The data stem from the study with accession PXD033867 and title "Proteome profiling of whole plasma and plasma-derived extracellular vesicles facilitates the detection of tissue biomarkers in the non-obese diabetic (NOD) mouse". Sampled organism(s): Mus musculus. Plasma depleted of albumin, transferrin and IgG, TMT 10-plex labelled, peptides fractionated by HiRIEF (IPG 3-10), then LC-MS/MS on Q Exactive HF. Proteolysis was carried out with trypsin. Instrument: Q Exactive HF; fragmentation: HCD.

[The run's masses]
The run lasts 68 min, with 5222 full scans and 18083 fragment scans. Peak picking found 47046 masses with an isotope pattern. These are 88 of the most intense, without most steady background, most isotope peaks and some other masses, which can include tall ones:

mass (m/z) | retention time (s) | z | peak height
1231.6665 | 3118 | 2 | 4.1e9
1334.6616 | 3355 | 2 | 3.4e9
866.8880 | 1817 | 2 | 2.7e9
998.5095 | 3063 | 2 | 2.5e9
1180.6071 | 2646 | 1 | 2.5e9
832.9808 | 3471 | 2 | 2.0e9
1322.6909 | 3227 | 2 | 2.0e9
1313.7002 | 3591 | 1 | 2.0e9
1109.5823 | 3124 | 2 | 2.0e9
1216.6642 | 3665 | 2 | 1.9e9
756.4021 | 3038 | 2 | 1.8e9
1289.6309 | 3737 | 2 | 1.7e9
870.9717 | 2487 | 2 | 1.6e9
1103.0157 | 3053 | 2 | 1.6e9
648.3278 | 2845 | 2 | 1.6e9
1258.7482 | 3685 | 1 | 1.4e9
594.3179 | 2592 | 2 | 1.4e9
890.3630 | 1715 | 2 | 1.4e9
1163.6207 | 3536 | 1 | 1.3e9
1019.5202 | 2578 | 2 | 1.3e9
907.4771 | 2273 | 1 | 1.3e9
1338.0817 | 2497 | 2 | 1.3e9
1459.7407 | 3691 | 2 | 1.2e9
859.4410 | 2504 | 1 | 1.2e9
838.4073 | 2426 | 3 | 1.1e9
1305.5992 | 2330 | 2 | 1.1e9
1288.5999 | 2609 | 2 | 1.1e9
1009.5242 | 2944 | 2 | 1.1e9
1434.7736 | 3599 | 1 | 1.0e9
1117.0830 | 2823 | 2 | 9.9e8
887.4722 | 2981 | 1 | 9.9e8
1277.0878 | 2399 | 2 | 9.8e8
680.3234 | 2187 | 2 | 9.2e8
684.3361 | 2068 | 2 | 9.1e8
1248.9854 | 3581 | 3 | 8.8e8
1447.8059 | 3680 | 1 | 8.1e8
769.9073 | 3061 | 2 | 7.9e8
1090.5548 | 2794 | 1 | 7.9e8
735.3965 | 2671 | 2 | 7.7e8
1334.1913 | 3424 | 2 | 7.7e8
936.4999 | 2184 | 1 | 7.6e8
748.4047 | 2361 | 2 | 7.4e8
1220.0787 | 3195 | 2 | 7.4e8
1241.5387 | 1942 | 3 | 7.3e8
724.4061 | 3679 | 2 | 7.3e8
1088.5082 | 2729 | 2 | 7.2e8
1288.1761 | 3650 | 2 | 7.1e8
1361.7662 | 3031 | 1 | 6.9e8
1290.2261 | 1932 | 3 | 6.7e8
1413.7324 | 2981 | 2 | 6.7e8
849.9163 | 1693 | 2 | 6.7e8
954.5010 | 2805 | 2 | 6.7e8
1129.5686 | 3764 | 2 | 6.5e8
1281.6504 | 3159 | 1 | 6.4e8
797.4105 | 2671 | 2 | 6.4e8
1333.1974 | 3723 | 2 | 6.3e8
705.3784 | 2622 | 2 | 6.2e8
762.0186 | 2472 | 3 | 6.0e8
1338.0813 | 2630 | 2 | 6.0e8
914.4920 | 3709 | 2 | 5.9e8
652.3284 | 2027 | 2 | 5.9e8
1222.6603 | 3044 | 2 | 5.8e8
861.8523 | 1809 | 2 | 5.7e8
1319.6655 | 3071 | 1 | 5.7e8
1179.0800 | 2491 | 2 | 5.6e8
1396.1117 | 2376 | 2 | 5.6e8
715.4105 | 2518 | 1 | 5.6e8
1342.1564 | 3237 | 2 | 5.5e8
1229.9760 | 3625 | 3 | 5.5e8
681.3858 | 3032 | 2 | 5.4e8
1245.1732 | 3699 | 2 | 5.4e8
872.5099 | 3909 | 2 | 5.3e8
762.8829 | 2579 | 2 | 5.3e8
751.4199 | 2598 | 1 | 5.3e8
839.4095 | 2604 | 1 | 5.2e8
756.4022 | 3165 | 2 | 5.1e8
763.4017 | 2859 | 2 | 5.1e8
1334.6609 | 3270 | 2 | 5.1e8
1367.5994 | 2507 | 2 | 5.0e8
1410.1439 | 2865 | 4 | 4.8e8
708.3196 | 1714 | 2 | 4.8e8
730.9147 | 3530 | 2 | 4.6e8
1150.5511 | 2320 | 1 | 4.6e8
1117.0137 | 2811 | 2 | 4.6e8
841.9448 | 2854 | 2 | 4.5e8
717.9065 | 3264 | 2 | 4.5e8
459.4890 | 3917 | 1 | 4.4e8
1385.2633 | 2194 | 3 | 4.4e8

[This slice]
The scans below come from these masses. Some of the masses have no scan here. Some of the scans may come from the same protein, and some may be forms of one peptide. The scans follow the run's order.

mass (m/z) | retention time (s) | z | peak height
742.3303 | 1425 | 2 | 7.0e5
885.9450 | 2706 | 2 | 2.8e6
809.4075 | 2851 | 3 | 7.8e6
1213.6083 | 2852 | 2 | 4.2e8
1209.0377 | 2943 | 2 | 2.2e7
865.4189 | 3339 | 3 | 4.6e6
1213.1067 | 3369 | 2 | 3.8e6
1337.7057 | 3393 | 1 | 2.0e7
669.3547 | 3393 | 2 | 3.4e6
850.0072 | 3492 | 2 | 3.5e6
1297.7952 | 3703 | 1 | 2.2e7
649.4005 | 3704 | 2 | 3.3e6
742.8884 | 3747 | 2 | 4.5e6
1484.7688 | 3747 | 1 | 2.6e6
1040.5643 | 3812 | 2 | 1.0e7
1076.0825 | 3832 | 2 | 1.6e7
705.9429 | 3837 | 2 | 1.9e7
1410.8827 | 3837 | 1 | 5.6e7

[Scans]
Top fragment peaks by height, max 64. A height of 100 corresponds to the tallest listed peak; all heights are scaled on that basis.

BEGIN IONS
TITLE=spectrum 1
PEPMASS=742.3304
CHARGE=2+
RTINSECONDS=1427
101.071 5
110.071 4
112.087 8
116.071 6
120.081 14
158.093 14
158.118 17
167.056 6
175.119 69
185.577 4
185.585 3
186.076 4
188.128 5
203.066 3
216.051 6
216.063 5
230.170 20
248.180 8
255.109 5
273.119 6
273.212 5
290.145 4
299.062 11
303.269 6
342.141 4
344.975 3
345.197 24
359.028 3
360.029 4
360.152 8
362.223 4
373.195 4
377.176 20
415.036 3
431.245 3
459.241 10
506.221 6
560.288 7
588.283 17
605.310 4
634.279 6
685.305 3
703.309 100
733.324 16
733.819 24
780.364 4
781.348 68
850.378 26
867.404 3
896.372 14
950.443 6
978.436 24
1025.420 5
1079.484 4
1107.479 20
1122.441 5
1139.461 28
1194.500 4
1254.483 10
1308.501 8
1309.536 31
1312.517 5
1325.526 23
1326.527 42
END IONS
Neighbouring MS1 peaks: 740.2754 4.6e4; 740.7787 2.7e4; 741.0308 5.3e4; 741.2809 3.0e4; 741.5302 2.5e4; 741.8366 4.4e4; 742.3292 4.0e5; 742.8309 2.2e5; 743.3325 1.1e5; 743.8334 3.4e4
Top hit: (+229.16)-DNEDFQESN(+0.98)R, 99%
Matched peaks: 175.12 (y1) | 290.15 (y2) | 377.18 (y3) | 506.22 (y4) | 634.28 (y5) | 781.35 (y6) | 896.37 (y7) | 1025.42 (y8) | 1139.46 (y9) | 345.20 (b1) | 459.24 (b2) | 588.28 (b3) | 703.31 (b4) | 850.38 (b5) | 978.44 (b6) | 1107.48 (b7) | 1194.50 (b8) | 1309.54 (b9) | 158.09 (y1-NH3) | 273.12 (y2-NH3) | 360.15 (y3-NH3) | 1122.44 (y9-NH3) | 685.31 (b4-H2O) | 431.25 (a2) | 560.29 (a3) | 950.44 (a6) | 1079.48 (a7) | 733.32 (p-H2O^2+) | 733.82 (p-NH3^2+) | 203.07 (SN(+0.98) internal) | 101.07 (immonium Q) | 112.09 (immonium R-NH3) | 120.08 (immonium F) | 230.17 (whole tag)

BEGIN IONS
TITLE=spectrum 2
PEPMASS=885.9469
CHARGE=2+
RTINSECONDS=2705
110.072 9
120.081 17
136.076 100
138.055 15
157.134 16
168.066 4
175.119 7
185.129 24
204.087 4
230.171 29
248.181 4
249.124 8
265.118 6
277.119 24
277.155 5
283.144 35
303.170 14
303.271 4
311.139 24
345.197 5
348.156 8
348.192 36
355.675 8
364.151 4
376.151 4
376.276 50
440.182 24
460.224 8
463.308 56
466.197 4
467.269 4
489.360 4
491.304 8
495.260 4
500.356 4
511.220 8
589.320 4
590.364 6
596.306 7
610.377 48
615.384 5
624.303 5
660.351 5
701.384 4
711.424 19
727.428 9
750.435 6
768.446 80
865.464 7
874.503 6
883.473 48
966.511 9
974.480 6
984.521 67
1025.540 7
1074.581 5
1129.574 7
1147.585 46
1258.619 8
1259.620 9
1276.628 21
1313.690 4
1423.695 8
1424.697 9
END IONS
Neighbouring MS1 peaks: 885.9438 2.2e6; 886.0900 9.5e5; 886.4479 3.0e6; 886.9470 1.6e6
Top hit: ALYFEYTDGTFSK(+229.16), 99%
Matched peaks: 376.28 (y1) | 463.31 (y2) | 610.38 (y3) | 711.42 (y4) | 768.45 (y5) | 883.47 (y6) | 984.52 (y7) | 1147.59 (y8) | 1276.63 (y9) | 1423.70 (y10) | 185.13 (b2) | 348.19 (b3) | 495.26 (b4) | 624.30 (b5) | 750.44 (y5-H2O) | 865.46 (y6-H2O) | 966.51 (y7-H2O) | 1129.57 (y8-H2O) | 1258.62 (y9-H2O) | 157.13 (a2) | 467.27 (a4) | 596.31 (a5) | 249.12 (TF internal) | 265.12 (YT internal) | 277.12 (FE internal) | 277.16 (LY internal) | 283.14 (YF-CO internal) | 311.14 (YF internal) | 440.18 (YFE internal) | 120.08 (immonium F) | 136.08 (immonium Y) | 230.17 (whole tag) | 1259.62 (y9-H2O isotope) | 1424.70 (y10 isotope)

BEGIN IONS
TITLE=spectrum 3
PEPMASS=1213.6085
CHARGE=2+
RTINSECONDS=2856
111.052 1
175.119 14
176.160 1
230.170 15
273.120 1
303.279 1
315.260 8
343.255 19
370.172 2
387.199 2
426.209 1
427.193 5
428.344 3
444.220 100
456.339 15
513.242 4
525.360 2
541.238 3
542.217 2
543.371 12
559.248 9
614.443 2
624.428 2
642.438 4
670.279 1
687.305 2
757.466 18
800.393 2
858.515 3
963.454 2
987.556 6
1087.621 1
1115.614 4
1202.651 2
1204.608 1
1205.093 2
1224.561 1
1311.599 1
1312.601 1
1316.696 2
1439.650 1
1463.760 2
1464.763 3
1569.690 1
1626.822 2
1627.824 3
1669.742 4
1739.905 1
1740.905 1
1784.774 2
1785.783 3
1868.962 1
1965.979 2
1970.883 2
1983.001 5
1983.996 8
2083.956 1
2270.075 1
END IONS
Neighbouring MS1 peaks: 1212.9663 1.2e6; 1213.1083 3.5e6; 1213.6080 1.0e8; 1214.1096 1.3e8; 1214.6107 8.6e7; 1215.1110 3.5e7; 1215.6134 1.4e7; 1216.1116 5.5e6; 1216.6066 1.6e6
Top hit: (+229.16)-LISVDTEQSNFYLQN(+0.98)GPDR, 99%
Matched peaks: 175.12 (y1) | 387.20 (y3) | 444.22 (y4) | 559.25 (y5) | 687.31 (y6) | 800.39 (y7) | 963.45 (y8) | 1224.56 (y10) | 1311.60 (y11) | 1439.65 (y12) | 1669.74 (y14) | 1784.77 (y15) | 1970.88 (y17) | 2083.96 (y18) | 343.26 (b1) | 456.34 (b2) | 543.37 (b3) | 642.44 (b4) | 757.47 (b5) | 858.52 (b6) | 987.56 (b7) | 1115.61 (b8) | 1202.65 (b9) | 1316.70 (b10) | 1463.76 (b11) | 1626.82 (b12) | 1739.91 (b13) | 1983.00 (b15) | 273.12 (y2-NH3) | 370.17 (y3-NH3) | 426.21 (y4-H2O) | 427.19 (y4-NH3) | 541.24 (y5-H2O) | 542.22 (y5-NH3) | 670.28 (y6-NH3) | 525.36 (b3-H2O) | 624.43 (b4-H2O) | 1965.98 (b15-NH3) | 315.26 (a1) | 428.34 (a2) | 614.44 (a4) | 1087.62 (a8) | 1204.61 (p-H2O^2+) | 1205.09 (p-NH3^2+) | 230.17 (whole tag) | 1312.60 (y11 isotope) | 1464.76 (b11 isotope) | 1627.82 (b12 isotope) | 1740.91 (b13 isotope) | 1785.78 (y15 isotope) | 1984.00 (b15 isotope)

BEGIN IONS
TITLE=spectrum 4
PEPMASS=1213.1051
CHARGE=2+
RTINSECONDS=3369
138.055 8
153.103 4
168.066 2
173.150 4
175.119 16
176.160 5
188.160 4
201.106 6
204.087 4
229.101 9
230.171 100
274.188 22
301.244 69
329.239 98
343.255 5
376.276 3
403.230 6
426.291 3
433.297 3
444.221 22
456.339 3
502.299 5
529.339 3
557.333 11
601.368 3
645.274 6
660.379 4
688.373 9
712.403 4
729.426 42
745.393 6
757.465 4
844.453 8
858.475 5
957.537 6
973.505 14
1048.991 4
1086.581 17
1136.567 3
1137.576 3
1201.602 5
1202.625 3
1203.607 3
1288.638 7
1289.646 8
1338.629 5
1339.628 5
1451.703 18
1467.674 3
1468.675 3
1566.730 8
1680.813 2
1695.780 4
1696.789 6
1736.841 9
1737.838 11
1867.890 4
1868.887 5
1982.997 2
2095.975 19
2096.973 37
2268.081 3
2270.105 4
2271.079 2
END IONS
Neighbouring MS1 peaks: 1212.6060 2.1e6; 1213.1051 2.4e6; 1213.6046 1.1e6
Relative to scan 3, this peptide measures about 1.01 Da lighter. The peaks in common include scan 3's b1, b2, b5, y1 and y4.
Top hit: (+229.16)-LISVDTEQSNFYLQNGPDR, 90%
Matched peaks: 175.12 (y1) | 444.22 (y4) | 343.26 (b1) | 456.34 (b2) | 757.47 (b5) | 230.17 (whole tag)

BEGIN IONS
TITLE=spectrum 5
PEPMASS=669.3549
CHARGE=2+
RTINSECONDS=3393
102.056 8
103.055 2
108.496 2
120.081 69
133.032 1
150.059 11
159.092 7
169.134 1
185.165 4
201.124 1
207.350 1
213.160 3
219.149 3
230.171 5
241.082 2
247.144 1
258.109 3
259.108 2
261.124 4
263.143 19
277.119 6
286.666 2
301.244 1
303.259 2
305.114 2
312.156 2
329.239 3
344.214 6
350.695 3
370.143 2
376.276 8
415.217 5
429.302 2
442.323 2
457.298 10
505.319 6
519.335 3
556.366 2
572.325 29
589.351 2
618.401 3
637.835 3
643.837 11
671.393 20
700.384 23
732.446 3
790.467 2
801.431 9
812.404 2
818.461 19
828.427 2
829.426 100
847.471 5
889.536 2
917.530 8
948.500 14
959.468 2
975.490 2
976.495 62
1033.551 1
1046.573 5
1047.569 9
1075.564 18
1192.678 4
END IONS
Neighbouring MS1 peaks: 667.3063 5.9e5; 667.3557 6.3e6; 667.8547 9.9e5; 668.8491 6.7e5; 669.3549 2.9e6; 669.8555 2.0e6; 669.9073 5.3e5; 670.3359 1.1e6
Top hit: (+229.16)-NIDQEFVLM, 99%
Matched peaks: 150.06 (y1) | 263.14 (y2) | 344.21 (b1) | 457.30 (b2) | 572.33 (b3) | 700.38 (b4) | 829.43 (b5) | 976.50 (b6) | 1075.56 (b7) | 812.40 (b5-NH3) | 959.47 (b6-NH3) | 429.30 (a2) | 801.43 (a5) | 948.50 (a6) | 1047.57 (a7) | 185.17 (VL-CO internal) | 213.16 (VL internal) | 219.15 (FV-CO internal) | 247.14 (FV internal) | 258.11 (QE internal) | 259.11 (EF-H2O internal) | 277.12 (EF internal) | 102.06 (immonium E) | 120.08 (immonium F) | 230.17 (whole tag)

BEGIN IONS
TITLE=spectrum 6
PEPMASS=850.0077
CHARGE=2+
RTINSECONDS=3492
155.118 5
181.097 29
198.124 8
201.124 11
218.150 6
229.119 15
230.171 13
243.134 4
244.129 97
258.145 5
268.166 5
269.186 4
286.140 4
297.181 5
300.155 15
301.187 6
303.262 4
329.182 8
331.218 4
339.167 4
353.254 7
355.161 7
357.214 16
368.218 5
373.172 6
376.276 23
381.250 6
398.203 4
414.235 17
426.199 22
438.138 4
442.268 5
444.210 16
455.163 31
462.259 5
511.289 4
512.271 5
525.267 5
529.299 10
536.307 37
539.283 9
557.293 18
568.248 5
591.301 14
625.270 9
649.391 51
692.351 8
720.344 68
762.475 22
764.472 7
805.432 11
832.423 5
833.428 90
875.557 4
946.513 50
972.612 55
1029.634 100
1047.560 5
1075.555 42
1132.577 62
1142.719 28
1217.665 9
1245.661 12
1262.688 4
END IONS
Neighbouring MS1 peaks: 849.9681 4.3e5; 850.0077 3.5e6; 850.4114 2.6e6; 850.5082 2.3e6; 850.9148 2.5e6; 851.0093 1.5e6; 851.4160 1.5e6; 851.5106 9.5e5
Top hit: DIASGLIGPLILC(+57.02)K(+229.16), 99%
Matched peaks: 376.28 (y1) | 536.31 (y2) | 649.39 (y3) | 762.48 (y4) | 875.56 (y5) | 972.61 (y6) | 1029.63 (y7) | 1142.72 (y8) | 229.12 (b2) | 300.16 (b3) | 444.21 (b5) | 557.29 (b6) | 426.20 (b5-H2O) | 539.28 (b6-H2O) | 201.12 (a2) | 529.30 (a6) | 258.15 (SGL internal) | 268.17 (IGP internal) | 329.18 (IASG internal) | 381.25 (LIGP internal) | 230.17 (whole tag)

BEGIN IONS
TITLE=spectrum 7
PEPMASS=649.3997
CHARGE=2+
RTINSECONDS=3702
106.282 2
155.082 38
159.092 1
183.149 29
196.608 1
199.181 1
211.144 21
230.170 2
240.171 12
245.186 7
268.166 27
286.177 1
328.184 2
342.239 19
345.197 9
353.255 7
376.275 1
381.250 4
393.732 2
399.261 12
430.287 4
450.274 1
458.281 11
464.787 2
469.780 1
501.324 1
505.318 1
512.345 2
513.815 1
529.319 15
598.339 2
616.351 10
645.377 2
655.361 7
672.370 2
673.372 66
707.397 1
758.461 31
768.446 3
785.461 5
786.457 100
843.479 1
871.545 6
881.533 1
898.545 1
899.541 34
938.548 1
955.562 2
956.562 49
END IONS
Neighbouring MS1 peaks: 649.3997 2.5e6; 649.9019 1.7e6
Top hit: (+229.16)-DIASGLIGPLI, 95%
Matched peaks: 245.19 (y2) | 342.24 (y3) | 399.26 (y4) | 512.35 (y5) | 345.20 (b1) | 458.28 (b2) | 529.32 (b3) | 616.35 (b4) | 673.37 (b5) | 786.46 (b6) | 899.54 (b7) | 956.56 (b8) | 381.25 (y4-H2O) | 598.34 (b4-H2O) | 655.36 (b5-H2O) | 768.45 (b6-H2O) | 881.53 (b7-H2O) | 938.55 (b8-H2O) | 430.29 (a2) | 501.32 (a3) | 645.38 (a5) | 758.46 (a6) | 871.55 (a7) | 155.08 (GP internal) | 183.15 (PL-CO internal) | 211.14 (PL internal) | 268.17 (IGP internal) | 230.17 (whole tag)

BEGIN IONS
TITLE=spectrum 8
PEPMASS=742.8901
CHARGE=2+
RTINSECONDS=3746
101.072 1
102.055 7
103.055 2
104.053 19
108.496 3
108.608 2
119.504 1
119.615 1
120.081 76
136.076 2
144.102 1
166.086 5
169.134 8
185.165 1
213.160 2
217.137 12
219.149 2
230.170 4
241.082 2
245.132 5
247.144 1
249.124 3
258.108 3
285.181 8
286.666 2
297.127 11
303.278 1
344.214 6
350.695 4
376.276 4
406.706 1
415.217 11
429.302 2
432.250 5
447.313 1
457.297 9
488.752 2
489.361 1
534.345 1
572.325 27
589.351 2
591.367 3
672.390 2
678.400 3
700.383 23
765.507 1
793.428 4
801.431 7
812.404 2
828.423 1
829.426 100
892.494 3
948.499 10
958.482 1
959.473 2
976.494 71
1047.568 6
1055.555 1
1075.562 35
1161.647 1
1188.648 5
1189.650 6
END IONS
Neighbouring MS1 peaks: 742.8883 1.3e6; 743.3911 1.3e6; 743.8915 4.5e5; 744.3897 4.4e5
Against scan 5, the neutral mass is about 147.07 Da heavier. Shared peaks include scan 5's b1, b2, b3, b4, b5, b6 and b7. Moved by the same mass: that scan's y1 to 297.13 (y2 here).
Top hit: (+229.16)-NIDQEFVLMF, 99%
Matched peaks: 166.09 (y1) | 297.13 (y2) | 344.21 (b1) | 457.30 (b2) | 572.33 (b3) | 700.38 (b4) | 829.43 (b5) | 976.49 (b6) | 1075.56 (b7) | 1188.65 (b8) | 812.40 (b5-NH3) | 958.48 (b6-H2O) | 959.47 (b6-NH3) | 429.30 (a2) | 672.39 (a4) | 801.43 (a5) | 948.50 (a6) | 1047.57 (a7) | 185.17 (VL-CO internal) | 213.16 (VL internal) | 217.14 (LM-CO internal) | 219.15 (FV-CO internal) | 245.13 (LM internal) | 247.14 (FV internal) | 258.11 (QE internal) | 101.07 (immonium Q) | 102.06 (immonium E) | 104.05 (immonium M) | 120.08 (immonium F) | 230.17 (whole tag) | 1189.65 (b8 isotope)

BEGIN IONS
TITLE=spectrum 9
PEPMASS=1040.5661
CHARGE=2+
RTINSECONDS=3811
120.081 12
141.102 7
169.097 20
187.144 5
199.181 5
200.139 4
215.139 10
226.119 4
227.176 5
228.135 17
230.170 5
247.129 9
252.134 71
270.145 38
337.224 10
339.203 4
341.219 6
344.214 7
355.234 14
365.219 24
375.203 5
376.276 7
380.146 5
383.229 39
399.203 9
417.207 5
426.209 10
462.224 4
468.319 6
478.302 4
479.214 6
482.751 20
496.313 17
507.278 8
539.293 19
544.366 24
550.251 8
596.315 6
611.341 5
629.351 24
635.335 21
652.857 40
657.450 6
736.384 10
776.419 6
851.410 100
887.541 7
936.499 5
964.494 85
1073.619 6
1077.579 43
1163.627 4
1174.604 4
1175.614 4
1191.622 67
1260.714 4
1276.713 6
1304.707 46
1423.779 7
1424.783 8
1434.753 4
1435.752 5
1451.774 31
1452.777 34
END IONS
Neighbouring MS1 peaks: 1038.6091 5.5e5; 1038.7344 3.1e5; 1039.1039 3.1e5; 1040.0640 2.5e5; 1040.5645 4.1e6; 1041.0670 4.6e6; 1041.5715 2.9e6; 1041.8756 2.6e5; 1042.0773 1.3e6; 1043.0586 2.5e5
Top hit: (+229.16)-NYQTDIINLFPATLID, 99%
Matched peaks: 247.13 (y2) | 629.35 (y6) | 776.42 (y7) | 344.21 (b1) | 507.28 (b2) | 635.34 (b3) | 736.38 (b4) | 851.41 (b5) | 964.49 (b6) | 1077.58 (b7) | 1191.62 (b8) | 1304.71 (b9) | 1451.77 (b10) | 611.34 (y6-H2O) | 1174.60 (b8-NH3) | 1434.75 (b10-NH3) | 936.50 (a6) | 1163.63 (a8) | 1276.71 (a9) | 1423.78 (a10) | 141.10 (PA-CO internal) | 169.10 (PA internal) | 187.14 (TL-CO internal) | 199.18 (II-CO internal) | 200.14 (IN-CO internal) | 215.14 (TL internal) | 227.18 (II internal) | 228.14 (IN internal) | 252.13 (PAT-H2O internal) | 270.15 (PAT internal) | 341.22 (IIN internal) | 375.20 (NLF internal) | 383.23 (PATL internal) | 496.31 (PATLI internal) | 120.08 (immonium F) | 230.17 (whole tag) | 1175.61 (b8-NH3 isotope) | 1424.78 (a10 isotope) | 1435.75 (b10-NH3 isotope) | 1452.78 (b10 isotope)

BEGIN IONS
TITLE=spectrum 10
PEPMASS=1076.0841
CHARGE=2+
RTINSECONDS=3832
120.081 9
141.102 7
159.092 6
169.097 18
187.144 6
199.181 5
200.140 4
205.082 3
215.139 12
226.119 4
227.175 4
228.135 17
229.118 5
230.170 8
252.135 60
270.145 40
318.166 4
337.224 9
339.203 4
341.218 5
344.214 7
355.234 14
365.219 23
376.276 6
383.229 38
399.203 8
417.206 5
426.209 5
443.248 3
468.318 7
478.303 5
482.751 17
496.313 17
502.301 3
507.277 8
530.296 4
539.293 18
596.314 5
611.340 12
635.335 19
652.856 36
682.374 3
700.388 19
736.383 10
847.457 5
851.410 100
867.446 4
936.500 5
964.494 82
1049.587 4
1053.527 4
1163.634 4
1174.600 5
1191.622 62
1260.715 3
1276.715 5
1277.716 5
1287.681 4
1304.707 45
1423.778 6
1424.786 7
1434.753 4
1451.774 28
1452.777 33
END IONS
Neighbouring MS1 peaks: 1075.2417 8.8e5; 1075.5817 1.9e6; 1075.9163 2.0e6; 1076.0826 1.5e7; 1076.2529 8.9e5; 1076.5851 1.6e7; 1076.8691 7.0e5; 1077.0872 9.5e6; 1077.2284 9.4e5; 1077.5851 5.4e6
Compared with scan 9, the neutral mass is about 71.04 Da heavier. Recurring here: that scan's b2, b3, b4, b5, b6, b8, b9 and b10. Shifted by that mass: scan 9's y2 to 318.17 (y3 here), y6 to 700.39 (y7 here), y7 to 847.46 (y8 here).
Top hit: (+229.16)-NYQTDIINLFPATLIDA, 99%
Matched peaks: 205.08 (y2) | 318.17 (y3) | 700.39 (y7) | 847.46 (y8) | 344.21 (b1) | 507.28 (b2) | 635.34 (b3) | 736.38 (b4) | 851.41 (b5) | 964.49 (b6) | 1191.62 (b8) | 1304.71 (b9) | 1451.77 (b10) | 682.37 (y7-H2O) | 1174.60 (b8-NH3) | 1287.68 (b9-NH3) | 1434.75 (b10-NH3) | 936.50 (a6) | 1163.63 (a8) | 1276.72 (a9) | 1423.78 (a10) | 141.10 (PA-CO internal) | 169.10 (PA internal) | 187.14 (TL-CO internal) | 199.18 (II-CO internal) | 200.14 (IN-CO internal) | 215.14 (TL internal) | 227.18 (II internal) | 228.14 (IN internal) | 229.12 (DI internal) | 252.14 (PAT-H2O internal) | 270.15 (PAT internal) | 341.22 (IIN internal) | 383.23 (PATL internal) | 443.25 (TDII internal) | 496.31 (PATLI internal) | 611.34 (PATLID internal) | 120.08 (immonium F) | 230.17 (whole tag) | 1277.72 (a9 isotope) | 1424.79 (a10 isotope) | 1452.78 (b10 isotope)

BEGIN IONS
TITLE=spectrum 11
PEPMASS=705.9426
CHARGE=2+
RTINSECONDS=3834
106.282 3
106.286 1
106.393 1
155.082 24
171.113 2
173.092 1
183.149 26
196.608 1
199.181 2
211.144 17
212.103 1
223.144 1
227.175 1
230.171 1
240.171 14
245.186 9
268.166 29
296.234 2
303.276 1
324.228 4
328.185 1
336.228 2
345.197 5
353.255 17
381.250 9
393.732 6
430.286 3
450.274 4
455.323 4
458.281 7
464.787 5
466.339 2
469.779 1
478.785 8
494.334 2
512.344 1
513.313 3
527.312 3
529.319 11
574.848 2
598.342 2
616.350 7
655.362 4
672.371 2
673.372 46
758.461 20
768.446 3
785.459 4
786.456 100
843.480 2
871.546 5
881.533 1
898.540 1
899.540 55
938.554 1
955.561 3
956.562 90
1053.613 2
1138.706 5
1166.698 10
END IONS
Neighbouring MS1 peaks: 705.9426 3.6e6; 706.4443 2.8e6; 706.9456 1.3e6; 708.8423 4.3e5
Against scan 7, this peptide measures about 113.09 Da heavier. Recurring here: that scan's b2, b3, b4, b5, b6, b7, b8 and y2. Moved by the same mass: that scan's y3 to 455.32 (y4 here), y4 to 512.34 (y5 here).
Top hit: (+229.16)-DIASGLIGPLIL, 95%
Matched peaks: 245.19 (y2) | 455.32 (y4) | 512.34 (y5) | 345.20 (b1) | 458.28 (b2) | 529.32 (b3) | 616.35 (b4) | 673.37 (b5) | 786.46 (b6) | 899.54 (b7) | 956.56 (b8) | 1053.61 (b9) | 1166.70 (b10) | 227.18 (y2-H2O) | 598.34 (b4-H2O) | 655.36 (b5-H2O) | 768.45 (b6-H2O) | 881.53 (b7-H2O) | 938.55 (b8-H2O) | 430.29 (a2) | 758.46 (a6) | 871.55 (a7) | 1138.71 (a10) | 155.08 (GP internal) | 171.11 (GL internal) | 183.15 (PL-CO internal) | 211.14 (PL internal) | 268.17 (IGP internal) | 324.23 (PLI internal) | 381.25 (LIGP internal) | 230.17 (whole tag)

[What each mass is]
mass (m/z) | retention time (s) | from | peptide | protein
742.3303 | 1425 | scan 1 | (+229.16)-DNEDFQESN(+0.98)R | Cp
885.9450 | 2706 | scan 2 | ALYFEYTDGTFSK(+229.16) | Cp
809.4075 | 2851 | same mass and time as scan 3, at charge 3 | (+229.16)-LISVDTEQSNFYLQN(+0.98)GPDR | Cp
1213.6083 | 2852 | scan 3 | (+229.16)-LISVDTEQSNFYLQN(+0.98)GPDR | Cp
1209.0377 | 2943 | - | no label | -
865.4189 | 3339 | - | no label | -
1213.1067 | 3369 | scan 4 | (+229.16)-LISVDTEQSNFYLQNGPDR | Cp
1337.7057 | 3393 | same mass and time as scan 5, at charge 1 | (+229.16)-NIDQEFVLM | Cp
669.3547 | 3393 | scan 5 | (+229.16)-NIDQEFVLM | Cp
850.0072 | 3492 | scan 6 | DIASGLIGPLILC(+57.02)K(+229.16) | Cp
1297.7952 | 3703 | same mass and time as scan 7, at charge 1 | (+229.16)-DIASGLIGPLI | Cp (or a close relative)
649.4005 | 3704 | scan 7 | (+229.16)-DIASGLIGPLI | Cp (or a close relative)
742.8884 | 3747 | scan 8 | (+229.16)-NIDQEFVLMF | Cp
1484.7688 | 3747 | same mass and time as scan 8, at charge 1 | (+229.16)-NIDQEFVLMF | Cp
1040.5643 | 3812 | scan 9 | (+229.16)-NYQTDIINLFPATLID | Cp
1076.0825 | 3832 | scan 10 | (+229.16)-NYQTDIINLFPATLIDA | Cp
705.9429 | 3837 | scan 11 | (+229.16)-DIASGLIGPLIL | Cp (or a close relative)
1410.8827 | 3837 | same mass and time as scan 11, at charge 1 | (+229.16)-DIASGLIGPLIL | Cp (or a close relative)

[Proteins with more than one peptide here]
- Scans 1, 2, 3, 4, 5, 6, 7, 8, 9, 10 and 11: 10 peptides of Ceruloplasmin (Cp, Q61147). These scans cover residues 44-62, 70-82, 187-200, 211-220, 248-257 and 307-323 of its 1061 residues. 2 of the peptides could also come from a close relative.